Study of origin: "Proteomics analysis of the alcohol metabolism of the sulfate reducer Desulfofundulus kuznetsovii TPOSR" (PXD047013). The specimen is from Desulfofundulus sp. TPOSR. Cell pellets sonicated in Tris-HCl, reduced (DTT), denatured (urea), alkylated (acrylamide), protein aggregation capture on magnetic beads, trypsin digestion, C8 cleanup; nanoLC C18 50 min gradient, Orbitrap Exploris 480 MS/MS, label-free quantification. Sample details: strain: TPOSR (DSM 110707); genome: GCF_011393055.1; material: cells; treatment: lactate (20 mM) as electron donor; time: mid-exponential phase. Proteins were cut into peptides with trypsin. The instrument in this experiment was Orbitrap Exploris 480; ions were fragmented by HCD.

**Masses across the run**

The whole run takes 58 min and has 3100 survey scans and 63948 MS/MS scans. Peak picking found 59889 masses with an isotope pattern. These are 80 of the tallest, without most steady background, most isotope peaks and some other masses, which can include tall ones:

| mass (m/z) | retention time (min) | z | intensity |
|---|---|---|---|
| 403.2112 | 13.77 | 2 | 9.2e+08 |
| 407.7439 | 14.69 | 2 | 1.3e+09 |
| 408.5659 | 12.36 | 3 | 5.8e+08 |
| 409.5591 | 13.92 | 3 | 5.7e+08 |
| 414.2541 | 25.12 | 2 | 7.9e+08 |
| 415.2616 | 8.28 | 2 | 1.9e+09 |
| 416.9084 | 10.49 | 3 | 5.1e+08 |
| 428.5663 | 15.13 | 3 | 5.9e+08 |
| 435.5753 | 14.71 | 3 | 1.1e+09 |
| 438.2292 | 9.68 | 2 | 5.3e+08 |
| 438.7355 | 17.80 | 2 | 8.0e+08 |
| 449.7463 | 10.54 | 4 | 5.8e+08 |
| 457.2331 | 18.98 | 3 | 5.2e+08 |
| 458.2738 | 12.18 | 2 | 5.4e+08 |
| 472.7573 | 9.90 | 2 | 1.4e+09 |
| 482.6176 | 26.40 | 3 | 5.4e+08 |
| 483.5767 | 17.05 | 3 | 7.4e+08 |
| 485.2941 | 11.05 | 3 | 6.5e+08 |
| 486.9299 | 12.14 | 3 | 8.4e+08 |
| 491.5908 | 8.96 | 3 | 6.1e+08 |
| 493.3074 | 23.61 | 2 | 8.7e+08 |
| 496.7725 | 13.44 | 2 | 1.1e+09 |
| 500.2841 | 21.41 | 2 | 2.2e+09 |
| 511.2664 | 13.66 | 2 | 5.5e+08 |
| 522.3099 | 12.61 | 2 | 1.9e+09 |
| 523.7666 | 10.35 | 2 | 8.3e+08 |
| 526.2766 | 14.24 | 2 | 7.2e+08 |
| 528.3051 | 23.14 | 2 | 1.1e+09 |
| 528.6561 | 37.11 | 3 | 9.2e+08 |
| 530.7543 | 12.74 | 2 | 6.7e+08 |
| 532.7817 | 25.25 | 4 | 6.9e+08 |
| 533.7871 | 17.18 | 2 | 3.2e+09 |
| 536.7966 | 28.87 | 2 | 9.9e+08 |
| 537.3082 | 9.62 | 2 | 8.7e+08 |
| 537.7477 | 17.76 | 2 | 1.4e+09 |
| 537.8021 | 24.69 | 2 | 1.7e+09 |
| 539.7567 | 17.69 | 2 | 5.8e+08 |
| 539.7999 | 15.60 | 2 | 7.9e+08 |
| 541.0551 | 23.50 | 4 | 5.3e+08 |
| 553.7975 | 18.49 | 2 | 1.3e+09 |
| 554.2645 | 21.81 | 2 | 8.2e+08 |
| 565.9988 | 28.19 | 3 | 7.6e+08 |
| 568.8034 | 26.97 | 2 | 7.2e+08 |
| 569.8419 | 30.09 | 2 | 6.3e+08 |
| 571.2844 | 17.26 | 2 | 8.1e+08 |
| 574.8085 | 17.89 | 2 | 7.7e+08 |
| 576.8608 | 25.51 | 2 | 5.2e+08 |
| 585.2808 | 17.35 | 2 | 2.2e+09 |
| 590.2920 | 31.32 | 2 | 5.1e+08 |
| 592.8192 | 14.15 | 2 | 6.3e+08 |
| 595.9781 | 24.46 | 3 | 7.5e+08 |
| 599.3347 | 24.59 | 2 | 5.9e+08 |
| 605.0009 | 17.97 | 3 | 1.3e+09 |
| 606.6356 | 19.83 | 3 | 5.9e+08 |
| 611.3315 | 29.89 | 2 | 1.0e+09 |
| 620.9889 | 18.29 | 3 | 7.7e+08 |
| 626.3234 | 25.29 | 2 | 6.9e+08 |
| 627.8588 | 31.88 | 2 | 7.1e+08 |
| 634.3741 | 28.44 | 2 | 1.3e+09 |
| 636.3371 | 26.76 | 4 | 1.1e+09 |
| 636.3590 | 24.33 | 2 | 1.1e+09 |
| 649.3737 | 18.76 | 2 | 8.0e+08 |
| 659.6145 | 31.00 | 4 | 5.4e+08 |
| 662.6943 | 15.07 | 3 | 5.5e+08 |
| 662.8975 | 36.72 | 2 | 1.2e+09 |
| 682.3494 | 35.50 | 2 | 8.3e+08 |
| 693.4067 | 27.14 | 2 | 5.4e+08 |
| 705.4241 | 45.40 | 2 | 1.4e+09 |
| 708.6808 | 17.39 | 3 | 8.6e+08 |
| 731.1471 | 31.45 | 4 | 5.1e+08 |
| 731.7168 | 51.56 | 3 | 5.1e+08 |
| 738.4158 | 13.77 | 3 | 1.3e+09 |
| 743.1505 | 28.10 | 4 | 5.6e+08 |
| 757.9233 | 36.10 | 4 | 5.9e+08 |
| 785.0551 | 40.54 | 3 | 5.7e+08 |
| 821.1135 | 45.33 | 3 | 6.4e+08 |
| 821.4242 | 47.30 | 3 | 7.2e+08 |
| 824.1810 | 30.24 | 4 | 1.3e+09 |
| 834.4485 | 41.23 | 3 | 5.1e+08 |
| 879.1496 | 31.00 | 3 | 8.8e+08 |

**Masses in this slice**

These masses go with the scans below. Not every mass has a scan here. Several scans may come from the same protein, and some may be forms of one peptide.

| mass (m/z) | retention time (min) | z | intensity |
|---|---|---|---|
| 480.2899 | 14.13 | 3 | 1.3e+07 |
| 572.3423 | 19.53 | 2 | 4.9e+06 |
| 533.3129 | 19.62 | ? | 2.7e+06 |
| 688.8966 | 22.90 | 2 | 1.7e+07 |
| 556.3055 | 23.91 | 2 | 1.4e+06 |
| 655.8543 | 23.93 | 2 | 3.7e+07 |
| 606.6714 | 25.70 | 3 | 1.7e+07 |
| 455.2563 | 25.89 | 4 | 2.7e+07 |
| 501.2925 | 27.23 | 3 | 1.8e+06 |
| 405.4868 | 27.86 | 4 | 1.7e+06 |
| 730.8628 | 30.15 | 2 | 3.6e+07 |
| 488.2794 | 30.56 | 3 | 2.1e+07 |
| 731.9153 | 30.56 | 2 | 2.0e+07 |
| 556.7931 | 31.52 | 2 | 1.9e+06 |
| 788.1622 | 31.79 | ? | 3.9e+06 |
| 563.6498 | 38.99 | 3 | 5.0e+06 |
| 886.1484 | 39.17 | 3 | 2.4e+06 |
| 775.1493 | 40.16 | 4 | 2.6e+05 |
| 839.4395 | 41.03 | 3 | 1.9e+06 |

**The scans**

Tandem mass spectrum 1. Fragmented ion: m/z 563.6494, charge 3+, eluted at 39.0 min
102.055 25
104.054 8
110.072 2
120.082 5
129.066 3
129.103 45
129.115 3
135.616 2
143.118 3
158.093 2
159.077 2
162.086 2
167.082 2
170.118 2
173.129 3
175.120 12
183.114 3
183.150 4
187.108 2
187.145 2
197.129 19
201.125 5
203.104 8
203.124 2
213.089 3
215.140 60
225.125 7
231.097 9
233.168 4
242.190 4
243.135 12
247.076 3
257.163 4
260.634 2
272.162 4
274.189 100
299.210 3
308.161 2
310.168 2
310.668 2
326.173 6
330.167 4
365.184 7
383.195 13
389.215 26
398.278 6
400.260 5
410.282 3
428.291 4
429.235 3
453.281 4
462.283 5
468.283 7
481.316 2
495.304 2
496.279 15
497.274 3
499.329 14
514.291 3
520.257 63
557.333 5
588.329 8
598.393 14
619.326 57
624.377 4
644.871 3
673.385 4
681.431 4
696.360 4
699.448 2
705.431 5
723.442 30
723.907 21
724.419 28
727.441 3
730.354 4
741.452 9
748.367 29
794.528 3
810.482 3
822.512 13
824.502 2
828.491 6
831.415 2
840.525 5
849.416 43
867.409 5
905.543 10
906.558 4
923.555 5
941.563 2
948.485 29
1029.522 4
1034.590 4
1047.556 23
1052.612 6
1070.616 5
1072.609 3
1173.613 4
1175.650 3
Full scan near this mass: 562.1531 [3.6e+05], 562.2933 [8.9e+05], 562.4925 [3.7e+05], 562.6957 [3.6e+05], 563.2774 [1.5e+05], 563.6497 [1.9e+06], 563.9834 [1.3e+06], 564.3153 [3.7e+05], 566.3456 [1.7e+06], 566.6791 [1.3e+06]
Peptide: ELTGLKVVTEVMDVR - 0.99
Annotation:
274.189	y2
520.257	y4
215.140	a2
619.326	y5
849.416	y7
723.442	b7-H2O
748.367	y6
948.485	y8
389.215	y3
102.055	a1
1047.556	y9
723.907	y13(2+)
496.279	b5-H2O
822.512	b8-H2O
383.195	b4-H2O
243.135	b2
175.120	y1
741.452	b7
231.097	TE internal
588.329	y10(2+)
104.054	M immonium
203.104	TE-CO internal
225.125	b2-H2O
326.173	b3-H2O
398.278	GLKV internal
1052.612	b10-H2O
1070.616	b10
840.525	b8
400.260	TGLK internal
923.555	b9-H2O
201.125	VT internal
462.283	b9-H2O(2+)
730.354	y6-H2O
272.162	LTG internal
624.377	b6-H2O
428.291	KVVT internal
330.167	VTE internal
673.385	y12(2+)
242.190	LK internal
257.163	y2-NH3
299.210	GLK internal
129.115	R immonium
183.114	VT-H2O internal
1175.650	y10
173.129	VT-CO internal
644.871	y11(2+)
429.235	VVTE internal
514.291	b5
247.076	MD internal
213.089	TE-H2O internal
159.077	TG internal
310.168	y5(2+)
941.563	b9
158.093	y1-NH3
260.634	y4(2+)

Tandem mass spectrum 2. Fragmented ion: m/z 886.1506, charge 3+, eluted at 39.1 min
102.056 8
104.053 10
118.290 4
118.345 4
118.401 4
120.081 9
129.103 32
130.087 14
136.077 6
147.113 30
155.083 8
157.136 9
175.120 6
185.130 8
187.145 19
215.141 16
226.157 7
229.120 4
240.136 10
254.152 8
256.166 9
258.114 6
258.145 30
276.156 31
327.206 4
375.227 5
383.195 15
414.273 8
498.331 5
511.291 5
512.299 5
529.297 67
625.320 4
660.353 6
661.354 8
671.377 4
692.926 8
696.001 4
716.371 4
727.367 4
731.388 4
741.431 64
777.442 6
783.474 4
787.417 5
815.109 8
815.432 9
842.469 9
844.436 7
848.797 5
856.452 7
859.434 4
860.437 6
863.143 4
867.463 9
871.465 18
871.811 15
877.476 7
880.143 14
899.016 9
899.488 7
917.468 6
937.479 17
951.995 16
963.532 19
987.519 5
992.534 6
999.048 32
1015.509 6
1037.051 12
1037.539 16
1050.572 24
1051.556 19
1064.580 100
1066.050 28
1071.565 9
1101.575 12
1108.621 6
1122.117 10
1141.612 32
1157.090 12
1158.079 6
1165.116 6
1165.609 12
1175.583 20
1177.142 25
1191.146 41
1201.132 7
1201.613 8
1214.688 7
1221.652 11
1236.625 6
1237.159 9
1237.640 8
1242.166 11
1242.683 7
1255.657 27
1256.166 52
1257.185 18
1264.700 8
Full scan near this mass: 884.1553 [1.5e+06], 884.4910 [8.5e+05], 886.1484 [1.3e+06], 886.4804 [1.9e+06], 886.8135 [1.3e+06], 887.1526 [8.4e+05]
Peptide: TIIGIIGDRTRLGDMALEAMPGVEK - 0.99
Annotation:
1064.580	b20(2+)
529.297	y5
741.431	b14(2+)
1256.166	b24(2+) isotope
1191.146	b23(2+)
1141.612	b22(2+)
129.103	y1-H2O
999.048	b19(2+)
276.156	y2
147.113	y1
258.145	y2-H2O
1255.657	b24(2+)
1175.583	y11
963.532	b18(2+)
187.145	a2
937.479	y17(2+)
215.141	b2
383.195	PGVE internal
130.087	y1-NH3
880.143	p-H2O(3+)
1165.609	y22(2+) isotope
1221.652	y23(2+)
104.053	M immonium
157.136	AL-CO internal
899.016	b17(2+)
842.469	b16(2+)
185.130	AL internal
102.056	E immonium
155.083	PG internal
254.152	PGV internal
660.353	y6
1165.116	y22(2+)
860.437	y8
512.299	b10-NH3(2+)
511.291	y5-H2O
375.227	y3
498.331	b5
731.388	y7
859.434	y16(2+)
229.120	VE internal
783.474	b8

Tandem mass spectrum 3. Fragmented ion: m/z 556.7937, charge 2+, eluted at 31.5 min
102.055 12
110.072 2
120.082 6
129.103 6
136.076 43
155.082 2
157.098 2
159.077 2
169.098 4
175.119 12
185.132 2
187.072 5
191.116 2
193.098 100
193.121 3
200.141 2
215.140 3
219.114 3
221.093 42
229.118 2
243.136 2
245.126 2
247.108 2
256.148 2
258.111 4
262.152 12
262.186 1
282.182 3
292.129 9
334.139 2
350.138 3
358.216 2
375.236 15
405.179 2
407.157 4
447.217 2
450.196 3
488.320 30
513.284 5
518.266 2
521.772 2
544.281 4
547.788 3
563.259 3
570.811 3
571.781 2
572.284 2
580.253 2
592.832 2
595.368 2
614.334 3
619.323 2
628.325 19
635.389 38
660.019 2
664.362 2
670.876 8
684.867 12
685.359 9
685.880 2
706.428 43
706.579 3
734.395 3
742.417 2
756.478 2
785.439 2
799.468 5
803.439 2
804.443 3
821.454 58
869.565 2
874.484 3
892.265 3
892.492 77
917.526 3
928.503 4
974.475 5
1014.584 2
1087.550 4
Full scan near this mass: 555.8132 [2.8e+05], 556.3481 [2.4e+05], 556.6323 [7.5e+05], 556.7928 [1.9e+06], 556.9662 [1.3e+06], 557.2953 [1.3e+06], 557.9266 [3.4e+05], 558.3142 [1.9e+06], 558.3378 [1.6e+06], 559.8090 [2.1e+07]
Peptide: GYADAFLISR - 0.99
Annotation:
193.098	a2
892.492	y8
821.454	y7
706.428	y6
136.076	Y immonium
221.093	b2
635.389	y5
488.320	y4
375.236	y3
262.152	y2
175.119	y1
292.129	b3
120.082	F immonium
187.072	AD internal
258.111	ADA internal
407.157	b4
874.484	y8-H2O
219.114	AF internal
547.788	p-H2O(2+)
350.138	YAD internal
159.077	AD-CO internal
334.139	DAF internal
803.439	y7-H2O
405.179	ADAF internal
245.126	y2-NH3

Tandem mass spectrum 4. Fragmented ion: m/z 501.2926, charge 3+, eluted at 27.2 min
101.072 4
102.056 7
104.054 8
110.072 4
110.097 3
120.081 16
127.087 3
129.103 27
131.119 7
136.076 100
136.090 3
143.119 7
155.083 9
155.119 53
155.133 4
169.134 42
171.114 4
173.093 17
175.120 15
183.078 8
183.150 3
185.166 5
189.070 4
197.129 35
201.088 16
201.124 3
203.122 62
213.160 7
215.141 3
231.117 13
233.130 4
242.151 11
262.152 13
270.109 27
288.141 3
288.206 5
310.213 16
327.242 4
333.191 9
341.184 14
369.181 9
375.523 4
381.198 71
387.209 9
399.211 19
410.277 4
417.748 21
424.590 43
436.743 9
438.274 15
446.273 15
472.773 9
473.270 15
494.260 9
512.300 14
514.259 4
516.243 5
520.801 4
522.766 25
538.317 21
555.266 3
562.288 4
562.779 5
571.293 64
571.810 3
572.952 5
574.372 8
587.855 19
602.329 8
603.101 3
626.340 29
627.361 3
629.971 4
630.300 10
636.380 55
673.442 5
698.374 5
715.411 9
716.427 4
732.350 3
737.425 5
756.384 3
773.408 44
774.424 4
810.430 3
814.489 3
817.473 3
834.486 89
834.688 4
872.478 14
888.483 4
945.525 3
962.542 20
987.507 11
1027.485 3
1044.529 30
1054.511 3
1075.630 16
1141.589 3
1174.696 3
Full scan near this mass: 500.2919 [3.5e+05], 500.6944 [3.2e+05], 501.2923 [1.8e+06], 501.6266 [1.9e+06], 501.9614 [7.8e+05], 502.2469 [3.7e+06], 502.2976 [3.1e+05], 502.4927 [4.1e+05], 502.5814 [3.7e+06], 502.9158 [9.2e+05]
Peptide: VMPVLQPYKLASR - 0.99
Annotation:
136.076	Y immonium
834.486	y7
203.122	a2
636.380	y11(2+)
424.590	y11(3+)
538.317	y9(2+)
417.748	y7(2+)
962.542	y8
587.855	y10(2+)
1075.630	y9
310.213	PVL internal
446.273	y4
175.120	y1
473.270	y8-NH3(2+)
438.274	PVLQ internal
231.117	b2
262.152	y2
472.773	y8-H2O(2+)
333.191	y3
574.372	y5
104.054	M immonium
737.425	y6
101.072	Q immonium
945.525	y8-NH3
1174.696	y10
Probable second peptide in the scan: EAYPGDVFNLHSR (3+), giving b2 201.088, y3 399.211, y5 626.340, y6 773.408, y7 872.478, y8 987.507, y9 1044.529

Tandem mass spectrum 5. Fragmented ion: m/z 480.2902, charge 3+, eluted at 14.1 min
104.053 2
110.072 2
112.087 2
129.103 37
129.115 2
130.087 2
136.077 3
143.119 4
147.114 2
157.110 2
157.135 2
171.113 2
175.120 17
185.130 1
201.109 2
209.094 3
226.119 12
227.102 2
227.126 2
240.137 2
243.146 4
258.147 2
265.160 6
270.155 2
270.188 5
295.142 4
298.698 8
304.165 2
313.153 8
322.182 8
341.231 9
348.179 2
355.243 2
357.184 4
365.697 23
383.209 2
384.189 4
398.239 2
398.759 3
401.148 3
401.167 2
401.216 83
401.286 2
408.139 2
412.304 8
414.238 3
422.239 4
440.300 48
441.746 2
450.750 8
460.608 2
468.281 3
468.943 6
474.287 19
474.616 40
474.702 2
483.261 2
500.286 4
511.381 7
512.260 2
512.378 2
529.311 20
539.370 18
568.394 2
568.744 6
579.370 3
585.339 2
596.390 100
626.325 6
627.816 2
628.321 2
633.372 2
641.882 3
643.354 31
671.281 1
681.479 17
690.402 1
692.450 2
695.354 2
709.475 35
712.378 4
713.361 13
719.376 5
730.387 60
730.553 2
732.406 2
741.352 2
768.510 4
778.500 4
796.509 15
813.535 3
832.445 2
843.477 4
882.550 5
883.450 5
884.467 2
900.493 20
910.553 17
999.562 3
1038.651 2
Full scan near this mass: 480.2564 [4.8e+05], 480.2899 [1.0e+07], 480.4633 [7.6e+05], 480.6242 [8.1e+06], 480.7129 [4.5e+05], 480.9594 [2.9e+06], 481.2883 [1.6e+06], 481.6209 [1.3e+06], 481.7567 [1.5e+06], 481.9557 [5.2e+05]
Peptide: RIAVVGLSNKPER - 0.99
Annotation:
596.390	b6
401.216	y3
730.387	y6
440.300	b4
474.616	p-NH3(3+)
709.475	b7
643.354	y5
365.697	y6(2+)
529.311	y4
900.493	y8
474.287	p-H2O(3+)
539.370	b5
681.479	a7
175.120	y1
910.553	b9
796.509	b8
713.361	y6-NH3
341.231	b3
322.182	y5(2+)
450.750	y8(2+)
412.304	a4
298.698	b6(2+)
626.325	y5-NH3
265.160	y4(2+)
882.550	a9
712.378	y6-H2O
422.239	y7(2+)
500.286	y9(2+)
243.146	NK internal
768.510	a8
778.500	b8-H2O
843.477	y7
384.189	y3-NH3
143.119	AV-CO internal
357.184	y6-NH3(2+)
999.562	y9
398.759	b8(2+)
641.882	y12(2+)
579.370	b6-NH3
209.094	PE-H2O internal
568.394	a6
171.113	AV internal
129.115	a1
157.135	IA-CO internal
383.209	y3-H2O
585.339	y11(2+)
355.243	b7(2+)
304.165	y2
227.102	PE internal
240.137	GLS-H2O internal
112.087	R-NH3 immonium
258.147	GLS internal
633.372	y12-NH3(2+)
201.109	y3(2+)
692.450	b7-NH3
157.110	y1-H2O
441.746	y8-H2O(2+)
1038.651	b10
185.130	IA internal

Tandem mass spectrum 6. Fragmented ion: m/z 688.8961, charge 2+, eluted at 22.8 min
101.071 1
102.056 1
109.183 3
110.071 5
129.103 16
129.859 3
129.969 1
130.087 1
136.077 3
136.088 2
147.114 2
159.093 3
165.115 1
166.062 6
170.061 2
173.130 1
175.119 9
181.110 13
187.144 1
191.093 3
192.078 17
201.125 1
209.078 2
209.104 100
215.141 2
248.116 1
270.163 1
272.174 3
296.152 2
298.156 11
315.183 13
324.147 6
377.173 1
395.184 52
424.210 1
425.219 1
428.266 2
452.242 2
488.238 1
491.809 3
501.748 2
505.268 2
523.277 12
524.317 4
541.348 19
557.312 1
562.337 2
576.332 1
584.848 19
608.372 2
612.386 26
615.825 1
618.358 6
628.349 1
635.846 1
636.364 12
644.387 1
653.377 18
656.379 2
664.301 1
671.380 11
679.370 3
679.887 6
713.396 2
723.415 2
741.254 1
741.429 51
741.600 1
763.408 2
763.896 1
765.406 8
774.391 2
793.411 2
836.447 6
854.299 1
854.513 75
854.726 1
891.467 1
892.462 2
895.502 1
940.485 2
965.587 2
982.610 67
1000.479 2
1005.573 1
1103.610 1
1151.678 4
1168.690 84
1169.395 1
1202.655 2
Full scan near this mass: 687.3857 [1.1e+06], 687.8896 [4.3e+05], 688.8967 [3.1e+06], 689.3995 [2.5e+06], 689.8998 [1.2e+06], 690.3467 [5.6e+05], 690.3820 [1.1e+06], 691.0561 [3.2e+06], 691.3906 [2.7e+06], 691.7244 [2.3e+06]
Peptide: AHWKIEAPGLVR - 0.99
Annotation:
209.104	b2
1168.690	y10
854.513	y8
982.610	y9
395.184	b3
741.429	y7
612.386	y6
541.348	y5
584.848	y10(2+)
653.377	y11(2+)
181.110	a2
315.183	WK internal
523.277	b4
636.364	b5
175.119	y1
765.406	b6
618.358	b5-H2O
324.147	HW internal
679.887	p-H2O(2+)
836.447	b7
110.071	H immonium
524.317	y5-NH3
159.093	W immonium
191.093	b2-H2O
491.809	y9(2+)
296.152	HW-CO internal
428.266	WKI internal
965.587	y9-NH3
505.268	b4-H2O
452.242	HWK internal
723.415	y7-H2O
608.372	a5
102.056	E immonium
377.173	b3-H2O
557.312	WKIE internal
1103.610	b10
576.332	y10-NH3(2+)

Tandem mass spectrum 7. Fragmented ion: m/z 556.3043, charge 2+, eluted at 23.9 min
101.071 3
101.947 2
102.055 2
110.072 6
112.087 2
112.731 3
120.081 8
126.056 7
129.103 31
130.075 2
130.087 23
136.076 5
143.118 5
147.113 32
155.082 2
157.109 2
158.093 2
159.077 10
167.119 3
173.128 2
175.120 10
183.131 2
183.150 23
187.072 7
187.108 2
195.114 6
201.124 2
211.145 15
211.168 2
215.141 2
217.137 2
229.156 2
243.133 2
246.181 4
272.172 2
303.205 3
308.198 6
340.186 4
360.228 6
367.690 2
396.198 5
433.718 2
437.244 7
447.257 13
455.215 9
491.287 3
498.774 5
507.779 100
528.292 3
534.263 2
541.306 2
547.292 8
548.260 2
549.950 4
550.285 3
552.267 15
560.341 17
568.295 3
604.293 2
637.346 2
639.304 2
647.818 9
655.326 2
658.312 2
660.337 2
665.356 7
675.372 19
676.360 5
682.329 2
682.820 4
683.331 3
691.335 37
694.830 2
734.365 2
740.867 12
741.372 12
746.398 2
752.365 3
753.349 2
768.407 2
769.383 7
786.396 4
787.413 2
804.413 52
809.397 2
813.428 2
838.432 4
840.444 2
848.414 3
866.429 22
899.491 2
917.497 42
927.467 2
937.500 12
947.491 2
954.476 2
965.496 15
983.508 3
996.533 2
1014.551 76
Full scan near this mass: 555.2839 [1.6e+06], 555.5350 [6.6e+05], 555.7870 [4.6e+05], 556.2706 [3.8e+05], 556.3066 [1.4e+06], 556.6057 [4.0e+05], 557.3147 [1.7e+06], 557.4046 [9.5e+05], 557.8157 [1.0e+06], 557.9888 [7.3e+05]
Peptide: PPLEDISGGVK - 0.99
Annotation:
507.779	y10(2+)
1014.551	y10
804.413	y8
917.497	y9
147.113	y1
129.103	y1-H2O
183.150	PL-CO internal
130.087	y1-NH3
866.429	b9
675.372	y7
560.341	y6
211.145	PL internal
552.267	b5
965.496	b10
447.257	y5
937.500	a10
455.215	PLED internal
547.292	p-H2O(2+)
665.356	b6
437.244	b4
195.114	b2
360.228	y4
308.198	b3
498.774	y10-H2O(2+)
340.186	PLE internal
786.396	y8-H2O
838.432	a9
246.181	y2
848.414	b9-H2O
167.119	a2
303.205	y3
102.055	E immonium
809.397	b8
996.533	y10-H2O
734.365	b7-H2O
173.128	IS-CO internal
201.124	IS internal
899.491	y9-H2O
215.141	LE-CO internal
229.156	y2-NH3
534.263	b5-H2O
947.491	b10-H2O
243.133	LE internal

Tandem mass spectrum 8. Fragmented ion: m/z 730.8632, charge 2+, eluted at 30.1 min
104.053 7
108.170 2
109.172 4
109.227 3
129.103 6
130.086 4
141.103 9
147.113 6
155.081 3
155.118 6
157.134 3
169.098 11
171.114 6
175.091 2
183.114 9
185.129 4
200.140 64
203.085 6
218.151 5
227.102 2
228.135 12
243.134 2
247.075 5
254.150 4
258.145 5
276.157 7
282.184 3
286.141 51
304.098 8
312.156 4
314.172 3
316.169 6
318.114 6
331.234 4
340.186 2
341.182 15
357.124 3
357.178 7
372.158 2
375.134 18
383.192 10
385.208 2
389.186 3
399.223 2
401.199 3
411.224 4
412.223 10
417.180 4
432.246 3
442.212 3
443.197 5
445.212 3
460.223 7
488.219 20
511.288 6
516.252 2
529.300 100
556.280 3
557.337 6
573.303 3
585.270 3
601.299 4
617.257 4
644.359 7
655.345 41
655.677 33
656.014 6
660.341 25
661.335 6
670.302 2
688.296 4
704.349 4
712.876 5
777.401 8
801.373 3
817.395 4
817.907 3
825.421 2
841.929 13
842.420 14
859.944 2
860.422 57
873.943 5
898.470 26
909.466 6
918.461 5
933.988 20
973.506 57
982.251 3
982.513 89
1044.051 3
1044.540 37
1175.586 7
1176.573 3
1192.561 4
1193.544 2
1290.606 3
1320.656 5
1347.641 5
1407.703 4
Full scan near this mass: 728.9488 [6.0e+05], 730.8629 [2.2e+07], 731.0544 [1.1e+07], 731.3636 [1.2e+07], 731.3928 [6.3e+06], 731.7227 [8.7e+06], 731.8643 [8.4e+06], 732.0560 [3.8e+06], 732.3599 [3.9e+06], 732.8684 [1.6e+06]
Against scan 2, this peptide measures about 1195.72 Da lighter. Shared peaks include that scan's y1, y2, y5, y6, y8 and y11.
Peptide: LGDMALEAMPGVEK - 0.99
Annotation:
529.300	y5
860.422	y8
973.506	y9
286.141	b3
1044.540	y10
660.341	y6
488.219	b5
375.134	GDMA internal
383.192	PGVE internal
304.098	GDM internal
104.053	M immonium
460.223	a5
1175.586	y11
276.157	y2
318.114	DMA internal
147.113	y1
203.085	MA internal
129.103	y1-H2O
171.114	b2
316.169	MAL internal
511.288	y5-H2O
258.145	a3
247.075	DM internal
1347.641	y13
185.129	AL internal
601.299	b6
254.150	PGV internal
130.086	y1-NH3
417.180	b4
432.246	y4
314.172	ALE internal
157.134	AL-CO internal
389.186	a4
1290.606	y12
155.081	PG internal
445.212	MALE internal
243.134	LE internal
385.208	ALEA internal
175.091	MA-CO internal

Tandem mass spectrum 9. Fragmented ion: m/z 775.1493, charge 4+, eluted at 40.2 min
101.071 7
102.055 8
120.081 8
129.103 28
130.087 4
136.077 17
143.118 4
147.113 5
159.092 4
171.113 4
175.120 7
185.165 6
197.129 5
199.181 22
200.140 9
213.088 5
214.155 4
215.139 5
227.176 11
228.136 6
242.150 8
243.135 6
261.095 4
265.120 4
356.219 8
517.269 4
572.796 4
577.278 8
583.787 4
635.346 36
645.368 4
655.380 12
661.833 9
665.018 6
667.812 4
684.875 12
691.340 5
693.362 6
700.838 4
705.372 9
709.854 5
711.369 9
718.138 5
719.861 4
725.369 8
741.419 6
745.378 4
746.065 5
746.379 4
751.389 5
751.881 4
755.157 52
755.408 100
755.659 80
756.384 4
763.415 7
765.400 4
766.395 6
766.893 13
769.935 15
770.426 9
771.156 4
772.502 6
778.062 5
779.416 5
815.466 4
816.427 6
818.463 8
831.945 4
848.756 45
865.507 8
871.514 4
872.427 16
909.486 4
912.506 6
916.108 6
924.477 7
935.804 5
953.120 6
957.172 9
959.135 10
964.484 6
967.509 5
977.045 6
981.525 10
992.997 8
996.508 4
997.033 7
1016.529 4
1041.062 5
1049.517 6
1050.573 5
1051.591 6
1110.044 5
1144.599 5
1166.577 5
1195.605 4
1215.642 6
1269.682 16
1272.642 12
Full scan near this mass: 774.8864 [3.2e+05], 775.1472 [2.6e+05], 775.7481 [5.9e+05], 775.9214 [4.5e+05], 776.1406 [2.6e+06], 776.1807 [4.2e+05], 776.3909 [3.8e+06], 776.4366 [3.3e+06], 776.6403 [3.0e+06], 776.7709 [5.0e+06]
Peptide: no reliable match

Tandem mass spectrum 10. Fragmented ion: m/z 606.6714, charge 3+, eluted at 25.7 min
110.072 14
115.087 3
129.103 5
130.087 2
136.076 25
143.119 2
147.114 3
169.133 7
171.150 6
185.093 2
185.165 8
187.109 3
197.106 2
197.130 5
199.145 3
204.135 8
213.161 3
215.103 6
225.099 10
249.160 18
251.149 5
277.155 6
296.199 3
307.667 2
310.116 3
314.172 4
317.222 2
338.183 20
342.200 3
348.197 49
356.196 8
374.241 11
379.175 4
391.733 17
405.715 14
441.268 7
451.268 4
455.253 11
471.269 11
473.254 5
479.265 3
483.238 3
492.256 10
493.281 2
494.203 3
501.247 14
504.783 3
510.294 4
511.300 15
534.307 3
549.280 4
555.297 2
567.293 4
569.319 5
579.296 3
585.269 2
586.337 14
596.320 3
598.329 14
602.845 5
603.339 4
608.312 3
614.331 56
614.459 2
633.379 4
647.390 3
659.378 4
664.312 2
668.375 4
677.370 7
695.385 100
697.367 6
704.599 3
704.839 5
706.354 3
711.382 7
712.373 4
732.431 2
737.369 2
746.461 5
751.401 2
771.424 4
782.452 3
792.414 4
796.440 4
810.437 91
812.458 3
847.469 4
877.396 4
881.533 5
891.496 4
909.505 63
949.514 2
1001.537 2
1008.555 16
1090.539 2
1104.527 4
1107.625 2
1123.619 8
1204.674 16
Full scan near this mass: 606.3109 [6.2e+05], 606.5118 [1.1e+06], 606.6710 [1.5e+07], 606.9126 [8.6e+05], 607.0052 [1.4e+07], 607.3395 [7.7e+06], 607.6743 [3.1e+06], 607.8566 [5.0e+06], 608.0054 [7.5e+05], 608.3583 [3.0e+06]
Peptide: YLSHLPVVVDPSHGIGK - 0.99
Annotation:
695.385	y7
810.437	b7
909.505	b8
614.331	b5
348.197	y7(2+)
136.076	Y immonium
338.183	LSH internal
249.160	a2
1204.674	y12
1008.555	y10
511.300	y5
501.247	b4
586.337	a5
598.329	y6
405.715	y8(2+)
110.072	H immonium
374.241	y4
225.099	SH internal
492.256	PSHGI internal
356.196	b6(2+)
204.135	y2
1123.619	b10
169.133	PV-CO internal
711.382	b6
677.370	y7-H2O
171.150	VV-CO internal
215.103	VD internal
277.155	b2
129.103	y1-H2O
197.130	PV internal
881.533	a8
473.254	a4
602.845	y12(2+)
251.149	HL internal
314.172	VVD internal
659.378	y13(2+)
891.496	b8-H2O
510.294	PVVVD internal
792.414	y8-H2O
379.175	PSHG internal
549.280	PSHGIG internal
771.424	y15(2+)
451.268	LSHL internal
504.783	y10(2+)
199.145	VV internal
483.238	b4-H2O
187.109	y2-NH3
147.114	y1
296.199	PVV internal
596.320	b5-H2O
751.401	b14(2+)
185.093	PS internal
197.106	SH-CO internal
130.087	y1-NH3
307.667	b5(2+)
317.222	y3
1107.625	y11

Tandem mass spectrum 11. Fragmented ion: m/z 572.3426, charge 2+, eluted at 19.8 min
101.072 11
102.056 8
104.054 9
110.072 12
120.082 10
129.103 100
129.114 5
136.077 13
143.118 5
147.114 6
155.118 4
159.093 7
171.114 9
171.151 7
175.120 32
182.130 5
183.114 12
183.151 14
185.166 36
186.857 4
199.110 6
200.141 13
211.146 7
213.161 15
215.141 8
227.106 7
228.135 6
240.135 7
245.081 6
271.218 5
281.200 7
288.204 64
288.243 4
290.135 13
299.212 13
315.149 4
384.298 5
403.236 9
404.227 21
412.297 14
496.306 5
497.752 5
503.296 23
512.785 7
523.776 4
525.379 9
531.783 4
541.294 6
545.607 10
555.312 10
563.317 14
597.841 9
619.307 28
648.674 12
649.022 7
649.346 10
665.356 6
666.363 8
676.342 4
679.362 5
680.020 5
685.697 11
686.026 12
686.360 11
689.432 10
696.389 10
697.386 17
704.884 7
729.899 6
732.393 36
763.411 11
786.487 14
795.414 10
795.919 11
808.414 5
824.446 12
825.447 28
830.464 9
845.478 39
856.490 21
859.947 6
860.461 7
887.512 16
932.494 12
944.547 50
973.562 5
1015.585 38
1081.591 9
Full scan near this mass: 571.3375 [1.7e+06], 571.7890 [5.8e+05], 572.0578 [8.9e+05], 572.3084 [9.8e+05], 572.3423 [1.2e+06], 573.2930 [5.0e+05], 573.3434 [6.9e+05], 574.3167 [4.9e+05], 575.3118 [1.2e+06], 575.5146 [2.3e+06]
Peptide: KAVLLTDDIR - 0.99
Annotation:
288.204	y2
944.547	y8
845.478	y7
1015.585	y9
732.393	y6
175.120	y1
619.307	y5
856.490	b8
412.297	b4
200.141	b2
299.212	b3
183.114	b2-NH3
525.379	b5
403.236	y3
281.200	b3-H2O
182.130	b2-H2O
129.114	R immonium
384.298	a4
271.218	a3

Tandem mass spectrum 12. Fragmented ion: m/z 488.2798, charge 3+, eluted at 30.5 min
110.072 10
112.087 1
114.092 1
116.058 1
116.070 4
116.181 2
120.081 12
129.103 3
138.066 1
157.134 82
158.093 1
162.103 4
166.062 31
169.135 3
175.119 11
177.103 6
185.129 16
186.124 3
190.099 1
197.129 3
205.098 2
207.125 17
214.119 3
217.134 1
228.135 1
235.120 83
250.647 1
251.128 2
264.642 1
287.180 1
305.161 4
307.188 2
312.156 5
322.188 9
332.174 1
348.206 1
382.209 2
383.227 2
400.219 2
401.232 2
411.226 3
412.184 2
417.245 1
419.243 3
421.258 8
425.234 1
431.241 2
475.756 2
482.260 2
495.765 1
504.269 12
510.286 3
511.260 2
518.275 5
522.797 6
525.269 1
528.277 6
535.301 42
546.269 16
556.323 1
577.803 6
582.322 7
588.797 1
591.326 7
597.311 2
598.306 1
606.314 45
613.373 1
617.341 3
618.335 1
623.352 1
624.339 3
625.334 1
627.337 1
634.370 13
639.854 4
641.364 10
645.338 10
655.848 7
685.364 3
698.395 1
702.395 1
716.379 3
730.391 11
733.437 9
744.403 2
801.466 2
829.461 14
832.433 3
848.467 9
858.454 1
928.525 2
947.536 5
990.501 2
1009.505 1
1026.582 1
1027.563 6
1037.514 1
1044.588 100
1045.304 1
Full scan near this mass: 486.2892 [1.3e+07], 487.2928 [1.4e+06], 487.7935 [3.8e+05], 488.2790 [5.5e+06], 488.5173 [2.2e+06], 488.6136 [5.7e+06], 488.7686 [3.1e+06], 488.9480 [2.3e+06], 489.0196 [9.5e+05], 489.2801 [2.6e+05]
Peptide: AIPHPVDVVNVFR - 0.99
Annotation:
1044.588	y9
235.120	PH internal
157.134	a2
535.301	y4
207.125	PH-CO internal
185.129	b2
546.269	PHPVD internal
829.461	b8
634.370	y5
120.081	F immonium
730.391	b7
175.119	y1
110.072	H immonium
645.338	PHPVDV internal
322.188	y2
733.437	y6
848.467	y7
421.258	y3
582.322	y10-H2O(2+)
591.326	y10(2+)
1027.563	y9-NH3
522.797	y9(2+)
518.275	y4-NH3
312.156	PVD internal
947.536	y8
305.161	y2-NH3
639.854	y11(2+)
419.243	b4
411.226	PVDV internal
197.129	PV internal
169.135	PV-CO internal
624.339	PVDVVN internal
617.341	y5-NH3
214.119	VN internal
186.124	VN-CO internal
801.466	a8
431.241	PHPV internal
401.232	b4-H2O
928.525	b9
1026.582	y9-H2O
112.087	R-NH3 immonium
158.093	y1-NH3
702.395	a7
332.174	PHP internal
348.206	IPH internal

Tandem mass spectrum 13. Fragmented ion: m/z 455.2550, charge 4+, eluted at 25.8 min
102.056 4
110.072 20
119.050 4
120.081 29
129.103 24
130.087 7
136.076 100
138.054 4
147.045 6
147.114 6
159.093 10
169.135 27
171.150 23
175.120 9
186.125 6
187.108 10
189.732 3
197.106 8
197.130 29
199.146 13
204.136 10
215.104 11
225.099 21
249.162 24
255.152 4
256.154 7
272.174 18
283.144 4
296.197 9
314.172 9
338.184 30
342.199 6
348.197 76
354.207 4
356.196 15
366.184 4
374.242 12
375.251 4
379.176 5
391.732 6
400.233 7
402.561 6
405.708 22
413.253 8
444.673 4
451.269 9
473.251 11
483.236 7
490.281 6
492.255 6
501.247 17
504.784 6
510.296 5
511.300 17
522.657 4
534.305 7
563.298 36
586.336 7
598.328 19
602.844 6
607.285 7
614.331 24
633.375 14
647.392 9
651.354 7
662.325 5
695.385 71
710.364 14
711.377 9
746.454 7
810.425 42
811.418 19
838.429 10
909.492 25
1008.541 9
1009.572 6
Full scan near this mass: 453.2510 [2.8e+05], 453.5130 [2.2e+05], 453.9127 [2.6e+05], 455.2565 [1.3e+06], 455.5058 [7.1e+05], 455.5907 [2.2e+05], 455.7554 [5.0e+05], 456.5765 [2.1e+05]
Same neutral mass as scan 10, in a different charge state and at about the same time. Recurring here: that scan's y5, y6, y7, y7(2+), y8(2+), y10, y10(2+) and y12(2+).
Peptide: YLSHLPVVVDPSHGIGK - 0.99
Annotation:
136.076	Y immonium
348.197	y7(2+)
695.385	y7
810.425	y8
338.184	LSH internal
197.130	PV internal
169.135	PV-CO internal
909.492	y9
614.331	b5
249.162	a2
129.103	y1-H2O
171.150	VV-CO internal
405.708	y8(2+)
225.099	SH internal
110.072	H immonium
598.328	y6
511.300	y5
501.247	b4
356.196	b6(2+)
199.146	VV internal
374.242	y4
473.251	a4
215.104	VD internal
204.136	y2
187.108	y2-NH3
711.377	b6
451.269	LSHL internal
1008.541	y10
296.197	PVV internal
314.172	VVD internal
197.106	SH-CO internal
586.336	a5
130.087	y1-NH3
483.236	b4-H2O
256.154	y5(2+)
492.255	PSHGI internal
147.114	y1
602.844	y12(2+)
186.125	y2-H2O
504.784	y10(2+)
510.296	PVVVD internal
379.176	PSHG internal

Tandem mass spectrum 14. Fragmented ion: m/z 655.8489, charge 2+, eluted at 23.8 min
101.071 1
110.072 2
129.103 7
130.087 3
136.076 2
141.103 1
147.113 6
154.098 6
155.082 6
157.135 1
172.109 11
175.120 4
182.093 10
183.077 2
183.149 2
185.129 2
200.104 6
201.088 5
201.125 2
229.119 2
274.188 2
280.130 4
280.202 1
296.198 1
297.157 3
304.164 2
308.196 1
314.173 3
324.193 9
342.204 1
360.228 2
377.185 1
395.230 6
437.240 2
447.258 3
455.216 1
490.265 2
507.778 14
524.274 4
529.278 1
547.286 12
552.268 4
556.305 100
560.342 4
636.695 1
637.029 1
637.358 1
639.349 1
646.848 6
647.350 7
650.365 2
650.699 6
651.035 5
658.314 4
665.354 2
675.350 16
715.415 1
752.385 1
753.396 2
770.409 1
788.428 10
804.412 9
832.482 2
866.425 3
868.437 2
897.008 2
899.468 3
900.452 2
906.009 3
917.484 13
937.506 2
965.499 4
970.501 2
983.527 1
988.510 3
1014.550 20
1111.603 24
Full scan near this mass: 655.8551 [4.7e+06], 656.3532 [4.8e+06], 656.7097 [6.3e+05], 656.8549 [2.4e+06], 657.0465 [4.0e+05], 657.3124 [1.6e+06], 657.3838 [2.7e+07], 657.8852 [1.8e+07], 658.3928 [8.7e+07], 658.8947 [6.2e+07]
Against scan 7, this peptide measures about 199.09 Da heavier. The two peak together, so the shorter may have broken off the longer in the ion source. Recurring here: scan 7's y1, y4, y5, y6, y8, y10 and y10(2+).
Peptide: QAPPLEDISGGVK - 0.90
Annotation:
556.305	y11(2+)
1111.603	y11
1014.550	y10
507.778	y10(2+)
172.109	a2
182.093	b2-H2O
804.412	y8
647.350	p-H2O(2+) isotope
129.103	y1-H2O
646.848	p-H2O(2+)
200.104	b2
147.113	y1
560.342	y6
552.268	PPLED internal
280.130	b3-NH3
297.157	b3
447.258	y5
130.087	y1-NH3
183.077	b2-NH3
229.119	DI internal
201.125	IS internal
437.240	PPLE internal
360.228	y4
665.354	PPLEDI internal
490.265	b5-NH3
101.071	a1
377.185	b4-NH3
455.216	PLED internal
308.196	PPL internal

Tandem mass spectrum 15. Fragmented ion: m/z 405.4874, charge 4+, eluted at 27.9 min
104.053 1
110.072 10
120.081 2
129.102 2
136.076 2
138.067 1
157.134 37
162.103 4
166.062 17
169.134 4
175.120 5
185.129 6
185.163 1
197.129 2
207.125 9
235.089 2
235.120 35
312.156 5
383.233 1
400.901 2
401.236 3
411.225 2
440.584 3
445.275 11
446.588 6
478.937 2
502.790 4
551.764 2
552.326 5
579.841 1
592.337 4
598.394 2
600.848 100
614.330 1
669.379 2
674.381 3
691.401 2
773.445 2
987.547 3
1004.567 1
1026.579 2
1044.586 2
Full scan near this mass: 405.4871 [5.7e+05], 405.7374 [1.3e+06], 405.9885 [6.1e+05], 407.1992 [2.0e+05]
Against scan 12, the neutral mass is about 156.10 Da heavier. Shared peaks include that scan's b2 and y1. Moved by the same mass, divided by the ion's charge: that scan's y4 to 691.401 (y5 here), y7 to 1004.567 (y8 here), y9(2+) to 600.848 (y10(2+) here), y10(2+) to 669.379 (y11(2+) here).
Peptide: AIPHPVDVVNVFRR - 0.99
Annotation:
600.848	y10(2+)
157.134	a2
235.120	PH internal
445.275	y7(2+)
110.072	H immonium
207.125	PH-CO internal
446.588	y11(3+)
185.129	b2
175.120	y1
312.156	PVD internal
552.326	y9(2+)
169.134	PV-CO internal
502.790	y8(2+)
592.337	y10-NH3(2+)
674.381	y5-NH3
401.236	b4-H2O
987.547	y8-NH3
669.379	y11(2+)
411.225	PVDV internal
478.937	y12(3+)
691.401	y5
773.445	y6-NH3
120.081	F immonium
400.901	y10(3+)
197.129	PV internal
1004.567	y8

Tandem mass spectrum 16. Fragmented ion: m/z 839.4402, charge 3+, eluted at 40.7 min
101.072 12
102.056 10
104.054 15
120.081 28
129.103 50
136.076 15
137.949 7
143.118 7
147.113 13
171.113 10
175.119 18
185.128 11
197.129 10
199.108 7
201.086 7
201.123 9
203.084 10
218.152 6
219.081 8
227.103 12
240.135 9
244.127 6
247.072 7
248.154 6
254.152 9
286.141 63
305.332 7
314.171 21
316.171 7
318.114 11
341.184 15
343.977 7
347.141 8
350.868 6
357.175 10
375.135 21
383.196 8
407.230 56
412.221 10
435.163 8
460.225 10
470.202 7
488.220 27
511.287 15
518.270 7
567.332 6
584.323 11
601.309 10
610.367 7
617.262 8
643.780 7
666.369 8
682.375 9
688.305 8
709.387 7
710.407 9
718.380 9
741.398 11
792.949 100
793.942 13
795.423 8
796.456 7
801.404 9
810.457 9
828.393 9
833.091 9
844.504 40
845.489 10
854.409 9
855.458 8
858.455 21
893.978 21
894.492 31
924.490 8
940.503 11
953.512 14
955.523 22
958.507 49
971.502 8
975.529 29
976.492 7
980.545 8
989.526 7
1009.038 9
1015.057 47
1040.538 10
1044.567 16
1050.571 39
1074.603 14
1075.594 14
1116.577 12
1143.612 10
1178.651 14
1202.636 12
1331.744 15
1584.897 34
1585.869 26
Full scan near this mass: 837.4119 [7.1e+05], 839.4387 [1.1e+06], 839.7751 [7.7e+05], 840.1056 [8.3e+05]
Compared with scan 8, the neutral mass is about 1055.59 Da heavier. The peaks in common include that scan's b2, b3, b5, b6 and y1. Shifted by that mass: that scan's y2 to 1331.744 (y11 here), y5 to 1584.897 (y14 here).
Peptide: LGDMALEAMPGVEKVMPVLQPYK - 0.99
Annotation:
792.949	y14(2+)
286.141	b3
407.230	y3
129.103	y1-H2O
958.507	y17(2+)
1015.057	y18(2+)
844.504	y7
1050.571	y19(2+)
1584.897	y14
975.529	y8
488.220	b5
893.978	y16(2+)
314.171	ALE internal
375.135	GDMA internal
136.076	Y immonium
1331.744	y11
104.054	M immonium
511.287	PGVEK internal
1074.603	y9
147.113	y1
101.072	Q immonium
318.114	DMA internal
185.128	AL internal
601.309	b6
171.113	b2
197.129	PV internal
203.084	MA internal
102.056	E immonium
460.225	a5
828.393	b16-NH3(2+)
254.152	PGV internal
383.196	PGVE internal
666.369	y11(2+)
201.086	EA internal
470.202	b5-H2O
316.171	MAL internal
518.270	y4-NH3
143.118	a2

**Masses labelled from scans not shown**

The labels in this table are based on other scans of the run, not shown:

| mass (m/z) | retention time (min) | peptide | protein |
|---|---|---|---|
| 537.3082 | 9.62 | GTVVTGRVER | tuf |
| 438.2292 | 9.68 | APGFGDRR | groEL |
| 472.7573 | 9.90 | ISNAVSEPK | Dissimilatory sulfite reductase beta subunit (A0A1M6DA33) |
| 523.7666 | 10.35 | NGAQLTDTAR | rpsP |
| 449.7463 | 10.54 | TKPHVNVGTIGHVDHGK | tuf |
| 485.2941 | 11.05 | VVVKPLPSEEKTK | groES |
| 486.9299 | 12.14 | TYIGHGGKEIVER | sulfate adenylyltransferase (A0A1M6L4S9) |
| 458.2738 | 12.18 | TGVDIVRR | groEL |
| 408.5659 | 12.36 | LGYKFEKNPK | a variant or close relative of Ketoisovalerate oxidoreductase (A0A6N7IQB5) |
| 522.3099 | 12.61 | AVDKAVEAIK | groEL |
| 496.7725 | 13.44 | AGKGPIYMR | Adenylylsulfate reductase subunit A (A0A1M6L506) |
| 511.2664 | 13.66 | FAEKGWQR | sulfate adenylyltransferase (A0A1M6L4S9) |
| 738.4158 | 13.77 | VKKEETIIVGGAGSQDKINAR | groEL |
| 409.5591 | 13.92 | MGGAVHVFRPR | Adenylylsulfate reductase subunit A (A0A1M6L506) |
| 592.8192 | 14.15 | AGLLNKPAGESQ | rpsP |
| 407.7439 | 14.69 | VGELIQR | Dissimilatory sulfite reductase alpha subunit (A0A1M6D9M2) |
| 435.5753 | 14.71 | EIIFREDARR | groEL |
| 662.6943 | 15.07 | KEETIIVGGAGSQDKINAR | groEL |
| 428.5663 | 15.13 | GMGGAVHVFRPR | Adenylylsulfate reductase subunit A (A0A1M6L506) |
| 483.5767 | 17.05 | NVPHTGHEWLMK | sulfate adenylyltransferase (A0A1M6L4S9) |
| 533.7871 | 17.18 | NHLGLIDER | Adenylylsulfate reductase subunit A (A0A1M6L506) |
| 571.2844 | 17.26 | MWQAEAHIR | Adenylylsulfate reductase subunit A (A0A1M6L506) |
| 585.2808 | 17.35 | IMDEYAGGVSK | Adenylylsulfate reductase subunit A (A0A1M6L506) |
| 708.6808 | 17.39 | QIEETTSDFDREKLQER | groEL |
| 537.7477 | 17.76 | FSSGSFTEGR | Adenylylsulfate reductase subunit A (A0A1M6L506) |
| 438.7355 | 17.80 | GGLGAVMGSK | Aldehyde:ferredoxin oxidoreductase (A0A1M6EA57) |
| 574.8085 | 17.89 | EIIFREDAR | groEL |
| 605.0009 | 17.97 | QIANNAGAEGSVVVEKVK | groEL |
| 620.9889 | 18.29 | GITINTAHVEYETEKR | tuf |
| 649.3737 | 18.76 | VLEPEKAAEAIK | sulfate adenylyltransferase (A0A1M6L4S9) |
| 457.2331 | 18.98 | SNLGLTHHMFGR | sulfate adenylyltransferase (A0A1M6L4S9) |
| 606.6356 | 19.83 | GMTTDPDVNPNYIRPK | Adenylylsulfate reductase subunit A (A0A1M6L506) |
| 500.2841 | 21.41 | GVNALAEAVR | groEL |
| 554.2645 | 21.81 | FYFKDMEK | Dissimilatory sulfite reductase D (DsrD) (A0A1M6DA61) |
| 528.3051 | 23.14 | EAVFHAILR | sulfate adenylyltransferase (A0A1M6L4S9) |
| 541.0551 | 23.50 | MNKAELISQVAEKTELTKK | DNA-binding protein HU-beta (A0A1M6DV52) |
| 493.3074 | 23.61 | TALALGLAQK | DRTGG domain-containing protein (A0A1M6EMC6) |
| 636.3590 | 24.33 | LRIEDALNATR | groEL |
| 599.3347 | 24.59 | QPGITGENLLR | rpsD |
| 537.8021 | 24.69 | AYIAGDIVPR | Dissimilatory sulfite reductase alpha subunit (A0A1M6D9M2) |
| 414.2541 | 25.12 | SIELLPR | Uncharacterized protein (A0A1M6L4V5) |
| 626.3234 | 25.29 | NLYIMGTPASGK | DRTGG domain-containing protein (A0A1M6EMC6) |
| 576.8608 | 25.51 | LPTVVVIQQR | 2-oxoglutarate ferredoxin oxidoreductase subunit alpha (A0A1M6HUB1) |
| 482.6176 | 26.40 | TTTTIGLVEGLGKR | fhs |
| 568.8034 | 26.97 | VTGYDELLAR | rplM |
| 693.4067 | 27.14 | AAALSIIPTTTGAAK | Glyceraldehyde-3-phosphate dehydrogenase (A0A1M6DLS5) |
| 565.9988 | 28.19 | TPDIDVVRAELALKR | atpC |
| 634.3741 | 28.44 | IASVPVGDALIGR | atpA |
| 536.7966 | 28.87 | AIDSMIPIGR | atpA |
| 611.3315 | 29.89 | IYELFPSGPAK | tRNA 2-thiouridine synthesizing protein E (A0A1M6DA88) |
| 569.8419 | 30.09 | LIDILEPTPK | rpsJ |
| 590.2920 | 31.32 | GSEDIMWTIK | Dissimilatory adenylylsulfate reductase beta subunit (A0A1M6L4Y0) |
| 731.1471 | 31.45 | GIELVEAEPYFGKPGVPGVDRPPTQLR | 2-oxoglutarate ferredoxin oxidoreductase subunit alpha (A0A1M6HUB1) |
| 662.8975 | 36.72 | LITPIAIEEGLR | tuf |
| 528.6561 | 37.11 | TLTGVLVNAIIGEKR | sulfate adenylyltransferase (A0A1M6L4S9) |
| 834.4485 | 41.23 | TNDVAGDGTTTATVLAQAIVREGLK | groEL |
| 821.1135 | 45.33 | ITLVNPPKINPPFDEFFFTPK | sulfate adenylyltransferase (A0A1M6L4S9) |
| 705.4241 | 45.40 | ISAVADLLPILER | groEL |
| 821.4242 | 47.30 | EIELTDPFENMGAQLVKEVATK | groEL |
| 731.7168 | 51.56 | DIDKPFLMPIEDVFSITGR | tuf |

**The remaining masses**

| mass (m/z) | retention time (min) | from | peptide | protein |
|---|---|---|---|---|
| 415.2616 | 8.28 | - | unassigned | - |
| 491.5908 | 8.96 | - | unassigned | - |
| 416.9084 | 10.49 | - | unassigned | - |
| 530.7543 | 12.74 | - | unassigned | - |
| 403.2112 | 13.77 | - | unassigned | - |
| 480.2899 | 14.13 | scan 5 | RIAVVGLSNKPER | CoA-binding domain-containing protein (A0A1M6K841) |
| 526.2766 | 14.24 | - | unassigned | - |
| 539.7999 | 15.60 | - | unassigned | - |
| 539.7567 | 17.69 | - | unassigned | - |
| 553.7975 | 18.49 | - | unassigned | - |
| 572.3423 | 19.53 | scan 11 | KAVLLTDDIR | Predicted nucleic acid-binding protein, contains PIN domain (A0A1M6JJI7) |
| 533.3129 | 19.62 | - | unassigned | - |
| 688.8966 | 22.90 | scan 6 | AHWKIEAPGLVR | rpmF |
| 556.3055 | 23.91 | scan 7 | PPLEDISGGVK | cbiA |
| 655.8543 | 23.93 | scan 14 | QAPPLEDISGGVK | cbiA |
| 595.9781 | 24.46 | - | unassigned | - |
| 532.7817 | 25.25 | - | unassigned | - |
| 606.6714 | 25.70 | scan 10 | YLSHLPVVVDPSHGIGK | 3-deoxy-D-arabinoheptulosonate-7-phosphate synthase (A0A1M6HH23) |
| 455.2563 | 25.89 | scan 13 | YLSHLPVVVDPSHGIGK | 3-deoxy-D-arabinoheptulosonate-7-phosphate synthase (A0A1M6HH23) |
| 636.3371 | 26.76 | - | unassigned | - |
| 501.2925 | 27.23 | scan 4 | VMPVLQPYKLASR | 3-deoxy-D-arabinoheptulosonate-7-phosphate synthase (A0A1M6HH23) |
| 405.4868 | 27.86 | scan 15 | AIPHPVDVVNVFRR | CoA-binding domain-containing protein (A0A1M6K841) |
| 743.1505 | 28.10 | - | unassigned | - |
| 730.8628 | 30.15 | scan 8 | LGDMALEAMPGVEK | 3-deoxy-D-arabinoheptulosonate-7-phosphate synthase (A0A1M6HH23) |
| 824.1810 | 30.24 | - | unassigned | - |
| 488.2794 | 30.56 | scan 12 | AIPHPVDVVNVFR | CoA-binding domain-containing protein (A0A1M6K841) |
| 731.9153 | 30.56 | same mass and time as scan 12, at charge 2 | AIPHPVDVVNVFR | CoA-binding domain-containing protein (A0A1M6K841) |
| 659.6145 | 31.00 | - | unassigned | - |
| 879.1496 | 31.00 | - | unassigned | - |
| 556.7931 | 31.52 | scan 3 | GYADAFLISR | Predicted nucleic acid-binding protein, contains PIN domain (A0A1M6JJI7) |
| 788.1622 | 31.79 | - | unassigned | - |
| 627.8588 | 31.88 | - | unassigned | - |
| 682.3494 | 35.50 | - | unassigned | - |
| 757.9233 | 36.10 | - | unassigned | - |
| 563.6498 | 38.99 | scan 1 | ELTGLKVVTEVMDVR | 3-deoxy-D-arabinoheptulosonate-7-phosphate synthase (A0A1M6HH23) |
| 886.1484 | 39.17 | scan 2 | TIIGIIGDRTRLGDMALEAMPGVEK | 3-deoxy-D-arabinoheptulosonate-7-phosphate synthase (A0A1M6HH23) |
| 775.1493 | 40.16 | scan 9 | unassigned | - |
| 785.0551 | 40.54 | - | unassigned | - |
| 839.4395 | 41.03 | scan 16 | LGDMALEAMPGVEKVMPVLQPYK | 3-deoxy-D-arabinoheptulosonate-7-phosphate synthase (A0A1M6HH23) |

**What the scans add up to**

- Scans 1, 2, 4, 8, 10, 13 and 16: 6 peptides of 3-deoxy-D-arabinoheptulosonate-7-phosphate synthase (SAMN02745219_02016, A0A1M6HH23, Desulfofundulus thermosubterraneus). These scans cover residues 37-74, 155-169 and 260-276 of its 344 residues.
- Scans 3 and 11: 2 peptides of Predicted nucleic acid-binding protein, contains PIN domain (SAMN02745219_02625, A0A1M6JJI7, Desulfofundulus thermosubterraneus). These scans cover residues 51-60 and 99-108 of its 167 residues.
- Scans 5, 12 and 15: 3 peptides of CoA-binding domain-containing protein (SAMN02745219_02814, A0A1M6K841, Desulfofundulus thermosubterraneus). These scans cover residues 19-31 and 68-81 of its 141 residues.
- Scans 7 and 14: 2 peptides of Cobyrinate a,c-diamide synthase (cbiA, A0A1M6DAQ9, Desulfofundulus thermosubterraneus). These scans cover residues 232-244 of its 469 residues.